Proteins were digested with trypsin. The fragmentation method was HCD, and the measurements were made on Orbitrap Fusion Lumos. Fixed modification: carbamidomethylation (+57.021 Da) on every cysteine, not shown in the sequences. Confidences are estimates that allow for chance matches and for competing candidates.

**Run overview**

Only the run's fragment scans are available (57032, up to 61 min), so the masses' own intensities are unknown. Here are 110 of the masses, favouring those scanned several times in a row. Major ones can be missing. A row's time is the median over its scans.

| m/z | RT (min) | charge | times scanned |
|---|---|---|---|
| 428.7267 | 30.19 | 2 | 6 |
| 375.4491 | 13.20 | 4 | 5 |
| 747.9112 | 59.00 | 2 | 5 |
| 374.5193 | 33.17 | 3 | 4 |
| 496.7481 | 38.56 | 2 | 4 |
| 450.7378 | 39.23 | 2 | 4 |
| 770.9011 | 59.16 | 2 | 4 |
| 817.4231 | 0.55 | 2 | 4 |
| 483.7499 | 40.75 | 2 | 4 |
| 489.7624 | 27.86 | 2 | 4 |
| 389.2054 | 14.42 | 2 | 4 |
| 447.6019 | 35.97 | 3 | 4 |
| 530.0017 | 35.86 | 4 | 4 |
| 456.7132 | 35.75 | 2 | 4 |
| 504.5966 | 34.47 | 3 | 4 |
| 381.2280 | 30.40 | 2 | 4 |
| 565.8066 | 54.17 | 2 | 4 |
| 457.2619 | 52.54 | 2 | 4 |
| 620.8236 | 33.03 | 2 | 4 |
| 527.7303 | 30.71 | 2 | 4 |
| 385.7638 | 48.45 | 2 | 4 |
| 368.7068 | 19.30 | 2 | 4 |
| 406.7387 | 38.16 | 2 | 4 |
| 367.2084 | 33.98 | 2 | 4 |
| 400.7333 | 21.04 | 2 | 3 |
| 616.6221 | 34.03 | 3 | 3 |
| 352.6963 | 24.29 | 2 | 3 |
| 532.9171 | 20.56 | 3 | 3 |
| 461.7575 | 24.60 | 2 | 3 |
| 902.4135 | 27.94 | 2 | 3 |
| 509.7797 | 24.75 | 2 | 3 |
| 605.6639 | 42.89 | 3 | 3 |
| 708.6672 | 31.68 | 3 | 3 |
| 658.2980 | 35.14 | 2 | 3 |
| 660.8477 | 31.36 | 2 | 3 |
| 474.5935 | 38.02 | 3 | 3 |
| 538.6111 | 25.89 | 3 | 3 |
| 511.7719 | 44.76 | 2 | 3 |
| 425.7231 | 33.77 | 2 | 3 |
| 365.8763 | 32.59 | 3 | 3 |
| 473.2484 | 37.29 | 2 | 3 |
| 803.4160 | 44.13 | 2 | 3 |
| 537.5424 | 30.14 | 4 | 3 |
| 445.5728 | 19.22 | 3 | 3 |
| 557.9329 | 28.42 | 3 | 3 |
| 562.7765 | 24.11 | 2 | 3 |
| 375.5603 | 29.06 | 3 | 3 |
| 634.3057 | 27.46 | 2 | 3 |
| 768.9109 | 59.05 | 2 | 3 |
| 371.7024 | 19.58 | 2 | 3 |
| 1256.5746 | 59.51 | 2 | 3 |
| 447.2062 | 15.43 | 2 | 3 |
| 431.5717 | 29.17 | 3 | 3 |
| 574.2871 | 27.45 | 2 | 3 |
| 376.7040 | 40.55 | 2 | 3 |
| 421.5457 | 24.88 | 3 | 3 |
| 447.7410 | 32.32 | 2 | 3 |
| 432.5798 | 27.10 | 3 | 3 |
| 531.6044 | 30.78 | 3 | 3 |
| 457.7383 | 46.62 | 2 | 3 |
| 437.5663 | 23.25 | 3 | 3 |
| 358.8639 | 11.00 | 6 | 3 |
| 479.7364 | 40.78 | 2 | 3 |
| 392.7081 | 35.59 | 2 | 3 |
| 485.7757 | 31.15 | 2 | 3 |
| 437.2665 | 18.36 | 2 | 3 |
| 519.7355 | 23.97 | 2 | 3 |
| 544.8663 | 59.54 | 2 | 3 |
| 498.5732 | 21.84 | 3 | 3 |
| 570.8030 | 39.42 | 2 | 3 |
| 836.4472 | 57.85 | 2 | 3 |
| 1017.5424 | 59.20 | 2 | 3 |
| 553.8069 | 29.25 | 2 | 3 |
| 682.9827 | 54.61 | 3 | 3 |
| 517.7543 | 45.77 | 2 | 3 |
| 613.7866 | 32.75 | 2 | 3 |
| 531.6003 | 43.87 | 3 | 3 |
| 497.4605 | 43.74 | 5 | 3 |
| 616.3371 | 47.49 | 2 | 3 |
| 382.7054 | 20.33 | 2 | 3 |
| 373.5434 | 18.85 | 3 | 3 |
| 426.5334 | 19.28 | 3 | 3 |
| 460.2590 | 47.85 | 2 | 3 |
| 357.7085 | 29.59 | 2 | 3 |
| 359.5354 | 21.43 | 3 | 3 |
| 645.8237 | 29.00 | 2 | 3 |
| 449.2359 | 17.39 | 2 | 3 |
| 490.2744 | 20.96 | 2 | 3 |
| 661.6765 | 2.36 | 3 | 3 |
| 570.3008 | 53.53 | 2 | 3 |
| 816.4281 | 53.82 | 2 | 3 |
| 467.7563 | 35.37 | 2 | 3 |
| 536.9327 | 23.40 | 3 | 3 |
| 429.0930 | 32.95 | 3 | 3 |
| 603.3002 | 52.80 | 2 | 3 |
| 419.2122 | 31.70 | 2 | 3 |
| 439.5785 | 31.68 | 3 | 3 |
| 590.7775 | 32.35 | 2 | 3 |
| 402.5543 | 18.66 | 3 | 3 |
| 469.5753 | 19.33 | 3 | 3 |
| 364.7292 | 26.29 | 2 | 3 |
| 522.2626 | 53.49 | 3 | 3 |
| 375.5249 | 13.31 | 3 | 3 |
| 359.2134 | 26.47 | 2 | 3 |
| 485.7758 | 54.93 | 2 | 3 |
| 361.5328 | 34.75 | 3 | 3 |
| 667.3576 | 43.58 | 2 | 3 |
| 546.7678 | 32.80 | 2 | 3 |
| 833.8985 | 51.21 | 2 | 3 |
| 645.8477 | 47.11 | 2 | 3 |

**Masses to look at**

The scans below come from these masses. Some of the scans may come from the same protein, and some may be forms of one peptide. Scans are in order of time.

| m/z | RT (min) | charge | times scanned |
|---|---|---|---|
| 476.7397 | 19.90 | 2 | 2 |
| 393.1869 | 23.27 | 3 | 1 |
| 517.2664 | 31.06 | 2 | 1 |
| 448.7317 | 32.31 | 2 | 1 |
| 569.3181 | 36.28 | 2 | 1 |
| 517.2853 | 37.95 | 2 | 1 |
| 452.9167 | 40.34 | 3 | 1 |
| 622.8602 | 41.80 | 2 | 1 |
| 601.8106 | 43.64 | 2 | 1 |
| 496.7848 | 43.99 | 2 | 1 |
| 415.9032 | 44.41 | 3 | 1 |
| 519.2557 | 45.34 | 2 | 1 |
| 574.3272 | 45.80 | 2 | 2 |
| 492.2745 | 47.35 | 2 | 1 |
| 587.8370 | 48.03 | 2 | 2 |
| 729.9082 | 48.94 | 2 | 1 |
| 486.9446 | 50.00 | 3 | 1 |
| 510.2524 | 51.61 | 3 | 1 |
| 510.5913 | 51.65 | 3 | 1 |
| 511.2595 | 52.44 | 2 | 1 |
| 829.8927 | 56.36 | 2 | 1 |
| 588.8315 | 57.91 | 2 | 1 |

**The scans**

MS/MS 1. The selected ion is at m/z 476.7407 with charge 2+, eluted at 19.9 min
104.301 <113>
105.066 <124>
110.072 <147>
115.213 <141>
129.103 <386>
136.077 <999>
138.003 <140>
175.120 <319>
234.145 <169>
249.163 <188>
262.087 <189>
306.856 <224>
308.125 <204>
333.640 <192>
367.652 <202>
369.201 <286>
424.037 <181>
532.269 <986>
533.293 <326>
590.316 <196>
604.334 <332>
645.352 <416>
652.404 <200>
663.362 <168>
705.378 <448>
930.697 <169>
Suggested sequence: SGYLYHGR
Assignment confidence: 95%
Peak annotations: immonium H at 110.072, immonium Y at 136.077, y1+ at 175.120, b3+ at 308.125, y3+ at 369.201, y4+ at 532.269, y5+ at 645.352

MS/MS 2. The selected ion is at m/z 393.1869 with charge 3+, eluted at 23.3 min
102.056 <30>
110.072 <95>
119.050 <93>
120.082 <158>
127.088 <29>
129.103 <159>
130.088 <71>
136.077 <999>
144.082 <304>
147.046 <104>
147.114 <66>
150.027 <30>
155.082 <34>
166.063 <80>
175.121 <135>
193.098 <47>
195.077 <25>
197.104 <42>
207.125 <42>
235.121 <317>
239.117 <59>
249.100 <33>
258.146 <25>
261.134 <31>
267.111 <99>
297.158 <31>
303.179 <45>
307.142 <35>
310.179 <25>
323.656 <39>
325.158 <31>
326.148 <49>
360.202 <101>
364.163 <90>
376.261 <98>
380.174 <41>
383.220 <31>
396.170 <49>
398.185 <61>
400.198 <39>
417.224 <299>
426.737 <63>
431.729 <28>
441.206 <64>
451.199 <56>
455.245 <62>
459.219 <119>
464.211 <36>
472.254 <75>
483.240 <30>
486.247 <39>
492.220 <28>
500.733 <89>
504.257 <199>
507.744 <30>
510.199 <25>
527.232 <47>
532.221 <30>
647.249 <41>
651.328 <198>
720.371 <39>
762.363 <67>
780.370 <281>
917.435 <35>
Suggested sequence: YPHEFSGGQR
Assignment confidence: 99%
Peak annotations: immonium E at 102.056, immonium H at 110.072, immonium F at 120.082, immonium Y at 136.077, y1+ at 175.121, internal PH-CO at 207.125, internal PH at 235.121, internal HE-CO at 239.117, internal HE-H2O at 249.100, internal HE at 267.111, y2+ at 303.179, y3+ at 360.202, internal PHE at 364.163, b3-H2O+ at 380.174, b3+ at 398.185, y4-NH3+ at 400.198, y4+ at 417.224, y8++ at 459.219, y5-H2O+ at 486.247, y5+ at 504.257, y9++ at 507.744, b4+ at 527.232, y6+ at 651.328, y7-H2O+ at 762.363, y7+ at 780.370, y8+ at 917.435

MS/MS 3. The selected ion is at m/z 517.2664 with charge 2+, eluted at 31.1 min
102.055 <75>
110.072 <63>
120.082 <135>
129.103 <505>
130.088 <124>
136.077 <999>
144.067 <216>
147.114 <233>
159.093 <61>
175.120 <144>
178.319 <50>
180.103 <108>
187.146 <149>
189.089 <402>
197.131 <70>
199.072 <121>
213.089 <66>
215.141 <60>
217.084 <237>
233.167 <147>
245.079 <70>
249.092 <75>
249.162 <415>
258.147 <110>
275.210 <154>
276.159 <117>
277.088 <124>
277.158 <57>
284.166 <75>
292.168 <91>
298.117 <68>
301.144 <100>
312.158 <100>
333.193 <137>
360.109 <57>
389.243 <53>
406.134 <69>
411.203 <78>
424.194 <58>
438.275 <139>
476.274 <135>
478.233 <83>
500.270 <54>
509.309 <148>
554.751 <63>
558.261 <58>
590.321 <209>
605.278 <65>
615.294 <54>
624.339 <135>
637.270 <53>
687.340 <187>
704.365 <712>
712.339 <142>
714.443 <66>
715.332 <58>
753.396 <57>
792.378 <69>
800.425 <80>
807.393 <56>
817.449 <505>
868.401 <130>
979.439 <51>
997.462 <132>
Suggested sequence: DTLNNSIEK
Assignment confidence: 99%
Peak annotations: immonium E at 102.055, y1-H2O+ at 129.103, y1-NH3+ at 130.088, y1+ at 147.114, a2+ at 189.089, b2-H2O+ at 199.072, b2+ at 217.084, y2-H2O+ at 258.147, y2+ at 276.159, b3-H2O+ at 312.158, y3+ at 389.243, y4+ at 476.274, b5+ at 558.261, y5+ at 590.321, y6-NH3+ at 687.340, y6+ at 704.365, y7-NH3+ at 800.425, y7+ at 817.449

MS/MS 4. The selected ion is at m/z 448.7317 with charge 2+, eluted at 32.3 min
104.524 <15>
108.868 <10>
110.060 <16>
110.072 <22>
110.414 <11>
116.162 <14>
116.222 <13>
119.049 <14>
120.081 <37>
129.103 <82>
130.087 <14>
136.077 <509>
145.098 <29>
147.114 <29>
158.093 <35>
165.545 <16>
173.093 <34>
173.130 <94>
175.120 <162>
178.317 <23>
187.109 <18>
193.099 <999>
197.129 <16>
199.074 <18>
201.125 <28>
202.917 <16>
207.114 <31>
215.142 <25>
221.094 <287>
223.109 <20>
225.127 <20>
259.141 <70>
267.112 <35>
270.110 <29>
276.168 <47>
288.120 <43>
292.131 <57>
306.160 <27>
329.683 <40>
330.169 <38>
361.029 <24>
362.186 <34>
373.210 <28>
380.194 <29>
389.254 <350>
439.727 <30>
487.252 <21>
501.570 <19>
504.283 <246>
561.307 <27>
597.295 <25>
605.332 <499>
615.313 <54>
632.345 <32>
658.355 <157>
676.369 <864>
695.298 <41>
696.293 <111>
Suggested sequence: GYATDITR
Assignment confidence: 99%
Peak annotations: immonium Y at 136.077, internal AT-CO at 145.098, y1-NH3+ at 158.093, internal AT at 173.093, y1+ at 175.120, a2+ at 193.099, internal IT-H2O at 197.129, internal IT at 215.142, b2+ at 221.094, y2-NH3+ at 259.141, internal ATD-H2O at 270.110, y2+ at 276.168, internal ATD at 288.120, b3+ at 292.131, y6-H2O++ at 329.683, internal TDI at 330.169, y3+ at 389.254, precursor-H2O++ at 439.727, y4-NH3+ at 487.252, y4+ at 504.283, y5+ at 605.332, y6-H2O+ at 658.355, y6+ at 676.369

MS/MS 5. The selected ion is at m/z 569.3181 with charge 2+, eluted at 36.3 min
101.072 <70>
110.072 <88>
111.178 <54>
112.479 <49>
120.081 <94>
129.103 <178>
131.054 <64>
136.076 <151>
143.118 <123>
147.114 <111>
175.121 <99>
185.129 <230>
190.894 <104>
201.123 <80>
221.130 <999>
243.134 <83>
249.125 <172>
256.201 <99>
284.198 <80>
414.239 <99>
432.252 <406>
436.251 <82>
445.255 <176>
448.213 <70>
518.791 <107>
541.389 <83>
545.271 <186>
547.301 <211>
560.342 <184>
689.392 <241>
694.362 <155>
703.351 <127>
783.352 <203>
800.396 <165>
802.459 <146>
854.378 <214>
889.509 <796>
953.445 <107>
Suggested sequence: TFSLEKPSTK
Assignment confidence: 99%
Peak annotations: immonium F at 120.081, y1-H2O+ at 129.103, y1+ at 147.114, internal SL at 201.123, a2+ at 221.130, internal LE at 243.134, b2+ at 249.125, y4-H2O+ at 414.239, y4+ at 432.252, y8-H2O++ at 436.251, y8++ at 445.255, y9++ at 518.791, y5+ at 560.342, y6+ at 689.392, y7+ at 802.459, y8+ at 889.509

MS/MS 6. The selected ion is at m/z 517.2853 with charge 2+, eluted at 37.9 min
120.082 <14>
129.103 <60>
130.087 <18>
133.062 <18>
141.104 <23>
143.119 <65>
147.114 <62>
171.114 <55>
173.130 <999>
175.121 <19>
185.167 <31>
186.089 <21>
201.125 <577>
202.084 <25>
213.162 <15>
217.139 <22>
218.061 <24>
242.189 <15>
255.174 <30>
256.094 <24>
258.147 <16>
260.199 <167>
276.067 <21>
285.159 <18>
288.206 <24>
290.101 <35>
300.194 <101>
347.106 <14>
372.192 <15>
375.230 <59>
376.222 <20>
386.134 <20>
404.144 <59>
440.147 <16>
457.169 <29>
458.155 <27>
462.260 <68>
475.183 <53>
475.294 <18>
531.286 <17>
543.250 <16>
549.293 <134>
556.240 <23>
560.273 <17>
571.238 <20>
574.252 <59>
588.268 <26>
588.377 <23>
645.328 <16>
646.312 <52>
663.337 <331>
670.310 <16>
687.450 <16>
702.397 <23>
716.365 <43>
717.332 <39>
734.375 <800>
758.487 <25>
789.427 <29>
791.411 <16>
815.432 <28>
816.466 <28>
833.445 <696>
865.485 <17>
Suggested sequence: SLVANSSDLK
Assignment confidence: 99%
Peak annotations: y1-H2O+ at 129.103, y1-NH3+ at 130.087, internal VA-CO at 143.119, y1+ at 147.114, internal VA at 171.114, a2+ at 173.130, internal LV-CO at 185.167, internal AN at 186.089, b2+ at 201.125, internal NS at 202.084, internal LV at 213.162, y2-H2O+ at 242.189, y2+ at 260.199, internal VAN at 285.159, internal SSD at 290.101, b3+ at 300.194, internal VANS at 372.192, y3+ at 375.230, internal NSSD at 404.144, y4+ at 462.260, y5-H2O+ at 531.286, y5+ at 549.293, y6-H2O+ at 645.328, y6-NH3+ at 646.312, y6+ at 663.337, y7-H2O+ at 716.365, y7+ at 734.375, y8-H2O+ at 815.432, y8+ at 833.445

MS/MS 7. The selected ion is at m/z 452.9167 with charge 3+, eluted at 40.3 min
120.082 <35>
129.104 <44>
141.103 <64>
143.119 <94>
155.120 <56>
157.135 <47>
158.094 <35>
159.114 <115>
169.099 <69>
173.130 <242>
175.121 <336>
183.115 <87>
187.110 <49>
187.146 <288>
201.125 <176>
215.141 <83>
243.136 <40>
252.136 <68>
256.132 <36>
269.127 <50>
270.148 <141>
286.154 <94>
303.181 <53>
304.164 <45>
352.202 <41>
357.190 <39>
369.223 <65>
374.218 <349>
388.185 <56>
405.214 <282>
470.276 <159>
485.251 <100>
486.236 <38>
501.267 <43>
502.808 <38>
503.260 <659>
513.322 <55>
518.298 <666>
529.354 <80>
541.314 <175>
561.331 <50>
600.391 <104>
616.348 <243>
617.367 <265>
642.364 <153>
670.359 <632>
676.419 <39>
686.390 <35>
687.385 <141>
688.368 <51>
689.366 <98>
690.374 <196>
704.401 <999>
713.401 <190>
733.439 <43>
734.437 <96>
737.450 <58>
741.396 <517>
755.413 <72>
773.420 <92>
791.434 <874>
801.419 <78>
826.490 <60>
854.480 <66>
Suggested sequence: ARLEAEALEAQR
Assignment confidence: 99%
Peak annotations: y1-NH3+ at 158.094, y1+ at 175.121, y4++ at 252.136, y2-NH3+ at 286.154, y2+ at 303.181, y3-NH3+ at 357.190, y3+ at 374.218, b4+ at 470.276, y4-H2O+ at 485.251, y4-NH3+ at 486.236, y4+ at 503.260, a5+ at 513.322, b5+ at 541.314, y5+ at 616.348, a6+ at 642.364, b6+ at 670.359, y6+ at 687.385, a7+ at 713.401, b7+ at 741.396, a8+ at 826.490, b8+ at 854.480

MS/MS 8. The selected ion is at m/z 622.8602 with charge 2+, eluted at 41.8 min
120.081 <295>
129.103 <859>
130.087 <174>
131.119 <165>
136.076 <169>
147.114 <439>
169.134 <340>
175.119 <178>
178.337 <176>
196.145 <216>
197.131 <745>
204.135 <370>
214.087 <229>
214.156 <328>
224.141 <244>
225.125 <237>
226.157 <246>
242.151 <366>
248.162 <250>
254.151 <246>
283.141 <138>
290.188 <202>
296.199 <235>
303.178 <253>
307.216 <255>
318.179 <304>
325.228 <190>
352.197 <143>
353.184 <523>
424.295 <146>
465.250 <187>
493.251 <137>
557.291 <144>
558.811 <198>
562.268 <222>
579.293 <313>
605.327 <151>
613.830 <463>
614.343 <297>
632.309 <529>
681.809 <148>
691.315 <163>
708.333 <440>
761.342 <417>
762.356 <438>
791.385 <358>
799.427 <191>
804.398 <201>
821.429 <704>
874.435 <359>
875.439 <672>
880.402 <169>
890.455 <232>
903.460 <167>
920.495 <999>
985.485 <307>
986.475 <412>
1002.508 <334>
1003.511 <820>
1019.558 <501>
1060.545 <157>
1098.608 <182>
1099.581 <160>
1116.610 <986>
Suggested sequence: KPVVLENFNGK
Assignment confidence: 99%
Peak annotations: immonium F at 120.081, y1-H2O+ at 129.103, y1-NH3+ at 130.087, y1+ at 147.114, internal PV-CO at 169.134, internal PV at 197.131, y2+ at 204.135, b2+ at 226.157, internal PVV at 296.199, b3-H2O+ at 307.216, y3+ at 318.179, b3+ at 325.228, b4+ at 424.295, y4+ at 465.250, y10++ at 558.811, y5-NH3+ at 562.268, y5+ at 579.293, precursor-NH3++ at 614.343, y6-NH3+ at 691.315, y6+ at 708.333, y7-NH3+ at 804.398, y7+ at 821.429, y8-NH3+ at 903.460, y8+ at 920.495, y9+ at 1019.558, b10+ at 1098.608, y10-NH3+ at 1099.581, y10+ at 1116.610

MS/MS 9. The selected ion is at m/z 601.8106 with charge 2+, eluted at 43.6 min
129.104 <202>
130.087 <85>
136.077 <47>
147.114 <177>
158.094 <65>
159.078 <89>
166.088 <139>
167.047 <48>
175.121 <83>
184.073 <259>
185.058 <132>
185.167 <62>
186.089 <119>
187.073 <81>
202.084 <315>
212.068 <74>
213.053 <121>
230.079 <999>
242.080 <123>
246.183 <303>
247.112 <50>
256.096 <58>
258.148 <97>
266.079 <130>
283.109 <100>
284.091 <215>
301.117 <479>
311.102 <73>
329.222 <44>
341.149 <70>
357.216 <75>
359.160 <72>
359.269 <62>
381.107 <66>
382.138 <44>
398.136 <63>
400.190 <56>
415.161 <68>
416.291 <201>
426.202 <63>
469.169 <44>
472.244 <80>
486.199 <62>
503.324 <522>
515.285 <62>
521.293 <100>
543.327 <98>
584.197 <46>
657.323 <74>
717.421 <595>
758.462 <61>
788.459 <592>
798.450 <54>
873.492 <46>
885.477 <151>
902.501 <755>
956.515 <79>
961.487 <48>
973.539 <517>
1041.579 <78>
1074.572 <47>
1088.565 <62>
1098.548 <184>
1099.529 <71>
Suggested sequence: NDANADVSGIVK
Assignment confidence: 99%
Peak annotations: y1-H2O+ at 129.104, y1-NH3+ at 130.087, y1+ at 147.114, internal AN-CO at 158.094, internal DA-CO at 159.078, internal AN at 186.089, internal DA at 187.073, a2+ at 202.084, b2-H2O+ at 212.068, b2-NH3+ at 213.053, b2+ at 230.079, y2+ at 246.183, internal SGI at 258.148, b3-H2O+ at 283.109, b3-NH3+ at 284.091, b3+ at 301.117, internal VSGI at 357.216, internal DVSG at 359.160, y3+ at 359.269, b4-NH3+ at 398.136, b4+ at 415.161, y4+ at 416.291, b5-NH3+ at 469.169, b5+ at 486.199, y5+ at 503.324, b6-NH3+ at 584.197, y7+ at 717.421, y8+ at 788.459, y9-NH3+ at 885.477, y9+ at 902.501, y10-NH3+ at 956.515, y10+ at 973.539, y11+ at 1088.565

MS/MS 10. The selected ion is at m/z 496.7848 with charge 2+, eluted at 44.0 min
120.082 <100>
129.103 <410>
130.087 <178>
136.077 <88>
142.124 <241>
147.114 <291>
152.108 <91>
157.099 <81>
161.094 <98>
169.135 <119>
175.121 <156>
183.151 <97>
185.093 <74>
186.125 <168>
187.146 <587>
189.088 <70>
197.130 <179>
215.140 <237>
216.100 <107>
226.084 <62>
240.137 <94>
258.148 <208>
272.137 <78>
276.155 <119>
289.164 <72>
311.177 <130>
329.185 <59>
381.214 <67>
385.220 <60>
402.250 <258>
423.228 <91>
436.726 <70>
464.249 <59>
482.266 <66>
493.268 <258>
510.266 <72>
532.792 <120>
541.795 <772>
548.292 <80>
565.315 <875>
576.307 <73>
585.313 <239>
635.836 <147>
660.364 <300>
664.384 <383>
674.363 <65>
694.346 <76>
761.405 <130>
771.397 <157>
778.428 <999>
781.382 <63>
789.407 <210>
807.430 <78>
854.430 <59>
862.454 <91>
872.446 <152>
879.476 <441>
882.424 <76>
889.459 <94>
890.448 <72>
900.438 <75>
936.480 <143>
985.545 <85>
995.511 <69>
Suggested sequence: LTNVYLNR
Assignment confidence: 99%
Peak annotations: immonium Y at 136.077, y1+ at 175.121, a2+ at 187.146, b2-H2O+ at 197.130, b2+ at 215.140, internal TN at 216.100, y2-NH3+ at 272.137, y2+ at 289.164, b3-H2O+ at 311.177, b3+ at 329.185, y3-NH3+ at 385.220, y3+ at 402.250, y4-NH3+ at 548.292, y4+ at 565.315, y5+ at 664.384, y6-NH3+ at 761.405, y6+ at 778.428, y7-NH3+ at 862.454, y7+ at 879.476

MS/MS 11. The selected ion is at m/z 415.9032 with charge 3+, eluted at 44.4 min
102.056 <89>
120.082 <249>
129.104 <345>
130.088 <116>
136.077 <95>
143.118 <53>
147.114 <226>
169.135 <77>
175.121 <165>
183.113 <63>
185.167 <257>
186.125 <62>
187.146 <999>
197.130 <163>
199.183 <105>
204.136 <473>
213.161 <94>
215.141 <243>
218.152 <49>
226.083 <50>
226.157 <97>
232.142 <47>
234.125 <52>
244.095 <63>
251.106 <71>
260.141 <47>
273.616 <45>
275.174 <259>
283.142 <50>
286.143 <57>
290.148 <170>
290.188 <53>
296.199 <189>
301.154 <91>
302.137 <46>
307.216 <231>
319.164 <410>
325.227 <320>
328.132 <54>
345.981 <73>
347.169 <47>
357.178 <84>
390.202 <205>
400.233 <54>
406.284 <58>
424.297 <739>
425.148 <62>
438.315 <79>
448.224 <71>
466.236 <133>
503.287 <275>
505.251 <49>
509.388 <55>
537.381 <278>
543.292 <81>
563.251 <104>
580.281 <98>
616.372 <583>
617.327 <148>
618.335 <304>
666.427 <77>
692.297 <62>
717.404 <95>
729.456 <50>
Against scan 8, the neutral mass is about 0.98 Da heavier. Shared peaks include scan 8's b2+, b3+, b4+, y1+ and y2+. Moved by the same mass: scan 8's y3+ to 319.164, y4+ to 466.236, y5+ to 580.281.
Suggested sequence: KPVVLENFN(deam)GK
Assignment confidence: 99%
Peak annotations: immonium E at 102.056, immonium F at 120.082, y1-H2O+ at 129.104, y1-NH3+ at 130.088, y1+ at 147.114, y2-H2O+ at 186.125, y2+ at 204.136, b2+ at 226.157, internal PVV at 296.199, y3-H2O+ at 301.154, y3-NH3+ at 302.137, b3-H2O+ at 307.216, y3+ at 319.164, b3+ at 325.227, internal LEN at 357.178, b4-H2O+ at 406.284, b4+ at 424.297, y4-H2O+ at 448.224, y4+ at 466.236, a5+ at 509.388, b5+ at 537.381, y5-NH3+ at 563.251, y5+ at 580.281, b6+ at 666.427, y6-NH3+ at 692.297

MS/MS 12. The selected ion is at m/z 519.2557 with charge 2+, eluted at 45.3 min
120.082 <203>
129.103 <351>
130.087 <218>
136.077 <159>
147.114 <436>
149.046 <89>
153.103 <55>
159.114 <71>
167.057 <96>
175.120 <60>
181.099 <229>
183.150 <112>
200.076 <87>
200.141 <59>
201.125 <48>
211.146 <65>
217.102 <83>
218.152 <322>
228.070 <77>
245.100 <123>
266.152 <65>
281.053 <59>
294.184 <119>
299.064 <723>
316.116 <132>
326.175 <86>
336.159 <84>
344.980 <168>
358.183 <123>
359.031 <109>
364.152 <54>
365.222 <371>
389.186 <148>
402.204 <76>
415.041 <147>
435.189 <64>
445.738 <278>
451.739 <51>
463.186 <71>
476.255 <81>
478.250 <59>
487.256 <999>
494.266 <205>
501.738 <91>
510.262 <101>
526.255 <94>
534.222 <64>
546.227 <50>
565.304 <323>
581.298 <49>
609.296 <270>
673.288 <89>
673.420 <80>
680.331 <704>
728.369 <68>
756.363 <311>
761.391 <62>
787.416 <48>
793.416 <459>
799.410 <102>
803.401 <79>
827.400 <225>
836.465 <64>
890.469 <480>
Suggested sequence: M(ox)PIDAEFAK
Assignment confidence: 99%
Peak annotations: immonium F at 120.082, y1-H2O+ at 129.103, y1-NH3+ at 130.087, y1+ at 147.114, b2-CH4SO+ at 181.099, internal PI-CO at 183.150, y2-H2O+ at 200.141, y2-NH3+ at 201.125, internal PI at 211.146, a2+ at 217.102, y2+ at 218.152, b2+ at 245.100, b3-CH4SO+ at 294.184, internal DAE at 316.116, internal PID at 326.175, b3+ at 358.183, y3+ at 365.222, y8++ at 445.738, internal DAEF at 463.186, y4-H2O+ at 476.255, precursor-CH4SO++ at 487.256, y4+ at 494.266, internal PIDAE at 526.255, y5+ at 565.304, b6-CH4SO+ at 609.296, b6+ at 673.288, y6+ at 680.331, b7-CH4SO+ at 756.363, y7+ at 793.416, b8-CH4SO+ at 827.400, y8+ at 890.469

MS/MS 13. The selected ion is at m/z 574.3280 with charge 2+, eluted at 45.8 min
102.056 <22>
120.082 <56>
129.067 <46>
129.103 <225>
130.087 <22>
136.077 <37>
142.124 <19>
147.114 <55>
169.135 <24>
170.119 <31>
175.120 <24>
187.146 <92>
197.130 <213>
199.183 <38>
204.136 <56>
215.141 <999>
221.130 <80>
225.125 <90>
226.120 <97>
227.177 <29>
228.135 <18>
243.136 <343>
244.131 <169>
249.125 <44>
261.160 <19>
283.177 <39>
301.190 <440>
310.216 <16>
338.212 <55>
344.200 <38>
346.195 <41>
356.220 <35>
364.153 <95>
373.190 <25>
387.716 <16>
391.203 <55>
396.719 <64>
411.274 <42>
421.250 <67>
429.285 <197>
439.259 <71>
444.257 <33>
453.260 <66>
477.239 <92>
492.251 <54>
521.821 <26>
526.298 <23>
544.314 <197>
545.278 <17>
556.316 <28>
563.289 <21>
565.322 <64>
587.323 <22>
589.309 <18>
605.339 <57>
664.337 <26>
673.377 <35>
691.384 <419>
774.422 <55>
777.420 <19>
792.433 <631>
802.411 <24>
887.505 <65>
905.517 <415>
Suggested sequence: EILTFDKPGK
Assignment confidence: 99%
Peak annotations: a1+ at 102.056, immonium F at 120.082, y1-H2O+ at 129.103, y1-NH3+ at 130.087, y1+ at 147.114, internal IL-CO at 199.183, y2+ at 204.136, a2+ at 215.141, internal TF-CO at 221.130, b2-H2O+ at 225.125, internal IL at 227.177, b2+ at 243.136, internal DK at 244.131, internal TF at 249.125, y3-H2O+ at 283.177, y3+ at 301.190, b3-H2O+ at 338.212, y6++ at 346.195, b3+ at 356.220, internal TFD at 364.153, y7-H2O++ at 387.716, internal FDK at 391.203, y7++ at 396.719, y4-H2O+ at 411.274, y4+ at 429.285, b4-H2O+ at 439.259, y8-H2O++ at 444.257, y8++ at 453.260, internal LTFD at 477.239, internal TFDK at 492.251, y5-H2O+ at 526.298, y5+ at 544.314, precursor-H2O++ at 565.322, y6-H2O+ at 673.377, y6+ at 691.384, y7-H2O+ at 774.422, y7+ at 792.433, y8-H2O+ at 887.505, y8+ at 905.517

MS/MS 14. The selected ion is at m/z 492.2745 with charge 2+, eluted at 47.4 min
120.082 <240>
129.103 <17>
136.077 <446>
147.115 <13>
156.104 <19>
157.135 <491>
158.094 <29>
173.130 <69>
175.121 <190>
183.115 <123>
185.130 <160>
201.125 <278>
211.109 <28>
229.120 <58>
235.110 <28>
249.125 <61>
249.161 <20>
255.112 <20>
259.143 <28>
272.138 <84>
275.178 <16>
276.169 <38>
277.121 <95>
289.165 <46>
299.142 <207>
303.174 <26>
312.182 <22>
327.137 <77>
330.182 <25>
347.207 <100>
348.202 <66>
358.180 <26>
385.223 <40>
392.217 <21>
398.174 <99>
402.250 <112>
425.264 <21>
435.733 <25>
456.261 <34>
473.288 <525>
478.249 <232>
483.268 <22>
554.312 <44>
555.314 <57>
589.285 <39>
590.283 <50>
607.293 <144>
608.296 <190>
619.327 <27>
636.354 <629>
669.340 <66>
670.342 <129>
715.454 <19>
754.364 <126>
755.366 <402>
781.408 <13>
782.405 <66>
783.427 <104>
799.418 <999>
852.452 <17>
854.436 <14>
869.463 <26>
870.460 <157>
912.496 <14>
Suggested sequence: AIYYAINR
Assignment confidence: 99%
Peak annotations: immonium Y at 136.077, a2+ at 157.135, y1-NH3+ at 158.094, y1+ at 175.121, b2+ at 185.130, internal YA at 235.110, y2-NH3+ at 272.138, y2+ at 289.165, internal YY-CO at 299.142, internal YY at 327.137, b3-H2O+ at 330.182, y3-NH3+ at 385.223, internal YYA at 398.174, y3+ at 402.250, y4-NH3+ at 456.261, y4+ at 473.288, precursor-H2O++ at 483.268, y5-NH3+ at 619.327, y5+ at 636.354, y6+ at 799.418, y7+ at 912.496

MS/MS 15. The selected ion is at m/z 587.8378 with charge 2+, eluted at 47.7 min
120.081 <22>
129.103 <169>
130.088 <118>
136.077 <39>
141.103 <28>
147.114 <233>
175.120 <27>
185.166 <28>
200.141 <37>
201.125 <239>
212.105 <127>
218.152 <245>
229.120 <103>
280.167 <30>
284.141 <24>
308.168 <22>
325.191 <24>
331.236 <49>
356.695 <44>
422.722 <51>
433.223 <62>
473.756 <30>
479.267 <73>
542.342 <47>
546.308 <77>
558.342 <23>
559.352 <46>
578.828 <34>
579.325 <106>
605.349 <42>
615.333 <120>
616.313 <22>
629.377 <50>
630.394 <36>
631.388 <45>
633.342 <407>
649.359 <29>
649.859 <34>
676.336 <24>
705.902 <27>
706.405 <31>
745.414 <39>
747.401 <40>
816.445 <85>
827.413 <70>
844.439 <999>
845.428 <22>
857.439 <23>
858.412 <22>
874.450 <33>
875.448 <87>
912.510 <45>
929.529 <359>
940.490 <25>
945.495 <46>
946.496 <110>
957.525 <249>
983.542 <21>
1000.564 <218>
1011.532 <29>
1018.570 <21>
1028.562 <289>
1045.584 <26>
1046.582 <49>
Suggested sequence: RFEISPNLAK
Assignment confidence: 99%
Peak annotations: immonium F at 120.081, y1-H2O+ at 129.103, y1-NH3+ at 130.088, y1+ at 147.114, y2-H2O+ at 200.141, y2-NH3+ at 201.125, internal PN at 212.105, y2+ at 218.152, b5-H2O++ at 308.168, internal PNL at 325.191, y3+ at 331.236, b6-H2O++ at 356.695, b7++ at 422.722, b3+ at 433.223, b8++ at 479.267, b4+ at 546.308, precursor-H2O++ at 578.828, precursor-NH3++ at 579.325, a5+ at 605.349, b5-H2O+ at 615.333, b5-NH3+ at 616.313, b5+ at 633.342, a7+ at 816.445, b7-NH3+ at 827.413, b7+ at 844.439, a8+ at 929.529, b8-NH3+ at 940.490, b8+ at 957.525, y9-H2O+ at 1000.564, b9-NH3+ at 1011.532, y9+ at 1018.570, b9+ at 1028.562

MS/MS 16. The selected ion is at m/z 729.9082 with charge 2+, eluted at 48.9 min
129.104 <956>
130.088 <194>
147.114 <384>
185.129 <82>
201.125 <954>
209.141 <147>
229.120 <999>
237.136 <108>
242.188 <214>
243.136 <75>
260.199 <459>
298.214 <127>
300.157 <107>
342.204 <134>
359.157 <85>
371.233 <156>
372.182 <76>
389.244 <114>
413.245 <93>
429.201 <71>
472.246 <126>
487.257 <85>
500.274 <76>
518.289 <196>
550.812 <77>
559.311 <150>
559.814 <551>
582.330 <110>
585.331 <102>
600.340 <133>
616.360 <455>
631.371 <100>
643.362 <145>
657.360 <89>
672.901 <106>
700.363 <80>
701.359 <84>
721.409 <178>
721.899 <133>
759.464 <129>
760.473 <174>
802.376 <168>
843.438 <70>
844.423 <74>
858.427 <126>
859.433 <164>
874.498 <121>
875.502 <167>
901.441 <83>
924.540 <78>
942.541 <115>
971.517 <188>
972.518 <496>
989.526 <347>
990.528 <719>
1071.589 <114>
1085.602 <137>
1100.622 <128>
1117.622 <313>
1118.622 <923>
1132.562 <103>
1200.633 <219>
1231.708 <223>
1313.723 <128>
Suggested sequence: DLIKDDKIEELK
Assignment confidence: 90%
Peak annotations: y1-H2O+ at 129.104, y1-NH3+ at 130.088, y1+ at 147.114, a2+ at 201.125, b2+ at 229.120, y2-H2O+ at 242.188, y2+ at 260.199, b3+ at 342.204, internal KDD at 359.157, y3-H2O+ at 371.233, internal IEE at 372.182, y3+ at 389.244, internal IKDD at 472.246, internal KDDK at 487.257, y4-H2O+ at 500.274, y4+ at 518.289, y9++ at 559.311, b5+ at 585.331, y5+ at 631.371, b6+ at 700.363, y6+ at 759.464, y7+ at 874.498, y8-H2O+ at 971.517, y8+ at 989.526, y9+ at 1117.622

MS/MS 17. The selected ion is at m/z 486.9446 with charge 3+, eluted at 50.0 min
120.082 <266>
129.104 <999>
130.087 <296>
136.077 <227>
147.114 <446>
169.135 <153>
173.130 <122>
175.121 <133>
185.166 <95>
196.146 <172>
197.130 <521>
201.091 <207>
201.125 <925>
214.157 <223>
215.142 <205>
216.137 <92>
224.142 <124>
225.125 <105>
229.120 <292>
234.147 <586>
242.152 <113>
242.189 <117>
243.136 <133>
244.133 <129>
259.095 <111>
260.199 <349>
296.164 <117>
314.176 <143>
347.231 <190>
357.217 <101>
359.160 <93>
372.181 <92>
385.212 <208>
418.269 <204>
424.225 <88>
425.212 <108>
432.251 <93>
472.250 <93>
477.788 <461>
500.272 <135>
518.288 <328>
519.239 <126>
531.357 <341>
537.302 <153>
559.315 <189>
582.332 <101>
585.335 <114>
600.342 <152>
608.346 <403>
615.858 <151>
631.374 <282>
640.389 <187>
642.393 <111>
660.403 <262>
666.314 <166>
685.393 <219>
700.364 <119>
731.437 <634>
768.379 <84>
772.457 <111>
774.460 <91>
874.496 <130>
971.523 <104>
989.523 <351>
Same neutral mass as scan 16, at another charge. Shared peaks include scan 16's b6+, y1+, y2+, y4+, y5+, y7+, y8+ and y9++.
Suggested sequence: DLIKDDKIEELK
Assignment confidence: 99%
Peak annotations: y1-H2O+ at 129.104, y1-NH3+ at 130.087, y1+ at 147.114, a2+ at 201.125, b2+ at 229.120, y2-H2O+ at 242.189, y2+ at 260.199, internal IKD at 357.217, internal KDD at 359.160, internal IEE at 372.181, y4-H2O+ at 500.272, y4+ at 518.288, y9++ at 559.315, b5+ at 585.335, y10++ at 615.858, y5+ at 631.374, b6+ at 700.364, y7+ at 874.496, y8-H2O+ at 971.523, y8+ at 989.523

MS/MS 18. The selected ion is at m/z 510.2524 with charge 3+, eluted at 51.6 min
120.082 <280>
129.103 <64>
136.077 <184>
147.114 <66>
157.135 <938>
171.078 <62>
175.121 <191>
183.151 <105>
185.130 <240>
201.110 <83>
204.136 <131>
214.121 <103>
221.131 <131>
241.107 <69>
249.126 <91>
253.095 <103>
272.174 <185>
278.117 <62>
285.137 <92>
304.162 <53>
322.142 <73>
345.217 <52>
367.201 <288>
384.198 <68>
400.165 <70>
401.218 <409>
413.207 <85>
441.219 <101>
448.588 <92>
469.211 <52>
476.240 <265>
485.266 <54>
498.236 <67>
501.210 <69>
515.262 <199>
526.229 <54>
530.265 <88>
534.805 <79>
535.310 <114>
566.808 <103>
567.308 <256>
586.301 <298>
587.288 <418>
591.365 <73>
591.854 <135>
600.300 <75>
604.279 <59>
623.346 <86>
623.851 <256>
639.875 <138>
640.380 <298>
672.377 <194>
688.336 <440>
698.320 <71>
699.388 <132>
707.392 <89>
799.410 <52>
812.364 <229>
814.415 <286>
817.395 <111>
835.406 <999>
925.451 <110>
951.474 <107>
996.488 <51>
Suggested sequence: ESLTFHDIANPER
Assignment confidence: 90%
Peak annotations: immonium F at 120.082, y1+ at 175.121, y3++ at 201.110, y4-H2O++ at 249.126, y5-NH3++ at 285.137, y2+ at 304.162, internal FHD at 400.165, y3+ at 401.218, b4-H2O+ at 413.207, y8++ at 476.240, y4-NH3+ at 498.236, y4+ at 515.262, y5+ at 586.301, y10++ at 600.300, y6+ at 699.388, b7-H2O+ at 812.364, y7+ at 814.415, b8-H2O+ at 925.451, y8+ at 951.474, b9-H2O+ at 996.488
Probably co-isolated: AIFTGYYGK (2+, m/z 510.27): y1+ at 147.114, b2+ at 185.130, y2+ at 204.136, y3+ at 367.201, y4+ at 530.265, y5+ at 587.288, y6+ at 688.336, y7+ at 835.406

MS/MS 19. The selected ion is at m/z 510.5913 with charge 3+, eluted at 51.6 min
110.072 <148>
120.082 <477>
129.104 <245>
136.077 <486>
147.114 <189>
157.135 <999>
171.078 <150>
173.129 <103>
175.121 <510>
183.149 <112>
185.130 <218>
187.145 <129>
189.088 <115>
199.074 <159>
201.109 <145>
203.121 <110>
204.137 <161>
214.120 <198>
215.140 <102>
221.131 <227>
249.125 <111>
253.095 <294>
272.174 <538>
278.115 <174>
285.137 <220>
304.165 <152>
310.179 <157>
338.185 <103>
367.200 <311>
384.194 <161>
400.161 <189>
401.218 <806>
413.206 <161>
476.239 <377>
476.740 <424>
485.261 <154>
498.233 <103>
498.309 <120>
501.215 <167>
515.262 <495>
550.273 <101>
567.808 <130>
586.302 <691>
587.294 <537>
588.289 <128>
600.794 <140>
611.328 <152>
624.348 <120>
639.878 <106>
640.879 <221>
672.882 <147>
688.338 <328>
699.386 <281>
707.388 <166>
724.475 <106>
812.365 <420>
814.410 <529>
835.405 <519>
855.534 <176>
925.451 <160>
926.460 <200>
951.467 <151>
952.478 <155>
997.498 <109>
Suggested sequence: ESLTFHDIANPER as its M+1 isotope
Assignment confidence: 99%
Peak annotations: immonium H at 110.072, immonium F at 120.082, y1+ at 175.121, a2+ at 189.088, b2-H2O+ at 199.074, y5-NH3++ at 285.137, y2+ at 304.165, y3-NH3+ at 384.194, y3+ at 401.218, b4-H2O+ at 413.206, y8++ at 476.239, y8++ isotope at 476.740, y4-NH3+ at 498.233, internal TFHD at 501.215, y4+ at 515.262, y5+ at 586.302, y6+ at 699.386, b7-H2O+ at 812.365, y7+ at 814.410, b8-H2O+ at 925.451, b8-H2O+ isotope at 926.460, y8+ at 951.467, y8+ isotope at 952.478

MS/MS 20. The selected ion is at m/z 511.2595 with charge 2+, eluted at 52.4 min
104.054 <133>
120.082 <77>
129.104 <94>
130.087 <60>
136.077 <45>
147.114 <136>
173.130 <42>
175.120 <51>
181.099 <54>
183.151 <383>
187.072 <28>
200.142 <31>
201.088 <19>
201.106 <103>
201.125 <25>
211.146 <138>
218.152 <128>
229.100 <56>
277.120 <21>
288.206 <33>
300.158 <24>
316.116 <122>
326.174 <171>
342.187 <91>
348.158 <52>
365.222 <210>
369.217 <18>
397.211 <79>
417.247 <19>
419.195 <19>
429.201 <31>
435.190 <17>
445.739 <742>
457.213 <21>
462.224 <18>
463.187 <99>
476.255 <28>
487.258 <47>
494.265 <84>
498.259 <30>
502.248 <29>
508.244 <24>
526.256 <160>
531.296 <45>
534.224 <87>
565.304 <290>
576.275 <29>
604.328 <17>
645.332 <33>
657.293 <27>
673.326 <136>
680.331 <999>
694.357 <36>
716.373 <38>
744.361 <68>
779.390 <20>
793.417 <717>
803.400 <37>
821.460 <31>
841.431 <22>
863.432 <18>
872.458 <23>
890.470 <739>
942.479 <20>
Against scan 12, this peptide measures about 15.99 Da lighter. Shared peaks include scan 12's y2+, y3+, y4+, y5+, y6+, y7+, y8+ and y8++. Shifted by that mass: that scan's b2+ to 229.100, b3+ to 342.187, b6+ to 657.293.
Suggested sequence: MPIDAEFAK
Assignment confidence: 99%
Peak annotations: immonium M at 104.054, immonium F at 120.082, y1-H2O+ at 129.104, y1-NH3+ at 130.087, y1+ at 147.114, internal PI-CO at 183.151, internal DA at 187.072, y2-H2O+ at 200.142, internal AE at 201.088, a2+ at 201.106, y2-NH3+ at 201.125, internal PI at 211.146, y2+ at 218.152, b2+ at 229.100, internal EF at 277.120, internal IDA at 300.158, internal DAE at 316.116, internal PID at 326.174, b3+ at 342.187, internal AEF at 348.158, y3+ at 365.222, y7++ at 397.211, internal AEFA at 419.195, internal IDAE at 429.201, y8++ at 445.739, b4+ at 457.213, internal DAEF at 463.187, y4-H2O+ at 476.255, y4+ at 494.265, internal PIDAE at 526.256, y5+ at 565.304, b6+ at 657.293, internal PIDAEF at 673.326, y6+ at 680.331, y7+ at 793.417, y8-H2O+ at 872.458, y8+ at 890.470

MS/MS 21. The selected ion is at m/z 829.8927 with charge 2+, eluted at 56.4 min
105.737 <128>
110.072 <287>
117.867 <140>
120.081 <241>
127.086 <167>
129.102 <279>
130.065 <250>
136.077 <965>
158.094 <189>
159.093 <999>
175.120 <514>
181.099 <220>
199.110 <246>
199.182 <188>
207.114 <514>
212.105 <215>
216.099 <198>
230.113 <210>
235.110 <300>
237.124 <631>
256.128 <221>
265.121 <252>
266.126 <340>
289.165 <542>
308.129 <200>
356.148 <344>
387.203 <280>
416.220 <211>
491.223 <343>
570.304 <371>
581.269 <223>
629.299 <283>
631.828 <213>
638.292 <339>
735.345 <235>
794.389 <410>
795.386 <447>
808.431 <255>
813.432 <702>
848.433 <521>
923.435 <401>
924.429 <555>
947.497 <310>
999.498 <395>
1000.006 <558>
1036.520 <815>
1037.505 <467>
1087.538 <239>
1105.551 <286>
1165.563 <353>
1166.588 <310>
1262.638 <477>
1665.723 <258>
Suggested sequence: TYTQEIEGFVSDNR
Assignment confidence: 99%
Peak annotations: immonium F at 120.081, immonium Y at 136.077, y1-NH3+ at 158.094, y1+ at 175.120, a2+ at 237.124, b2+ at 265.121, y2+ at 289.165, y4+ at 491.223, y7+ at 794.389, y8+ at 923.435, y9+ at 1036.520, y10+ at 1165.563

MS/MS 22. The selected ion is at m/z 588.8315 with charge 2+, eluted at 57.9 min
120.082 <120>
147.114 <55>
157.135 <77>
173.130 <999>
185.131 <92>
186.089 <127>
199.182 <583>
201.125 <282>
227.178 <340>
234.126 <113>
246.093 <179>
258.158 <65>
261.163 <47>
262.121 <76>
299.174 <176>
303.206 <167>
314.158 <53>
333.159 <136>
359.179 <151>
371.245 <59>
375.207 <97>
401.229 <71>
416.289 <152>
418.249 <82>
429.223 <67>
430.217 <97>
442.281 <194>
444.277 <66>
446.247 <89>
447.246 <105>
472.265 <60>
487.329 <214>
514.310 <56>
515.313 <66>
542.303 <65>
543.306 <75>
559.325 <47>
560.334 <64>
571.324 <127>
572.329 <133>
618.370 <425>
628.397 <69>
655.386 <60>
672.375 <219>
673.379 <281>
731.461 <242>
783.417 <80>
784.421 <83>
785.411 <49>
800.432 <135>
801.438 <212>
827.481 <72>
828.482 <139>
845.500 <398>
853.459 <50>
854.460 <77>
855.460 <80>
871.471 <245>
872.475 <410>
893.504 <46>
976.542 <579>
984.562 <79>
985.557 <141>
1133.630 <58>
Suggested sequence: SIMNIMALGVK
Assignment confidence: 99%
Peak annotations: y1+ at 147.114, a2+ at 173.130, b2+ at 201.125, y3+ at 303.206, b3-H2O+ at 314.158, internal IMN at 359.179, y4+ at 416.289, internal NIMA at 430.217, internal IMNI at 472.265, y5+ at 487.329, y6+ at 618.370, y7+ at 731.461, y8+ at 845.500, y9+ at 976.542

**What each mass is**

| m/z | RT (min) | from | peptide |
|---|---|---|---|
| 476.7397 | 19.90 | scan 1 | SGYLYHGR |
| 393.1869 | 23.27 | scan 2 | YPHEFSGGQR |
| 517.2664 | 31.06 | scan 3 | DTLNNSIEK |
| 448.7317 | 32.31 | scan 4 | GYATDITR |
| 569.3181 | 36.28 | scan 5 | TFSLEKPSTK |
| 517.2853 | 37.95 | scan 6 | SLVANSSDLK |
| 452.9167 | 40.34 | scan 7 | ARLEAEALEAQR |
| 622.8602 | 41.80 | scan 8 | KPVVLENFNGK |
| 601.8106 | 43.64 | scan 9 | NDANADVSGIVK |
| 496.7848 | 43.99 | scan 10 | LTNVYLNR |
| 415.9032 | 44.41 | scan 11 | KPVVLENFN(deam)GK |
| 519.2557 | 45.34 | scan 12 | M(ox)PIDAEFAK |
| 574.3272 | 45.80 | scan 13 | EILTFDKPGK |
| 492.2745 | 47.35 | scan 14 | AIYYAINR |
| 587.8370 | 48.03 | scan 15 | RFEISPNLAK |
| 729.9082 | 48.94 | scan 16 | DLIKDDKIEELK |
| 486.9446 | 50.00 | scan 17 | DLIKDDKIEELK |
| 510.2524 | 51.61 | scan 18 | ESLTFHDIANPER |
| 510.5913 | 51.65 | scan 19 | ESLTFHDIANPER as its M+1 isotope |
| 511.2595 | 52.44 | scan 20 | MPIDAEFAK |
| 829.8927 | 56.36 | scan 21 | TYTQEIEGFVSDNR |
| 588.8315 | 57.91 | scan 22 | SIMNIMALGVK |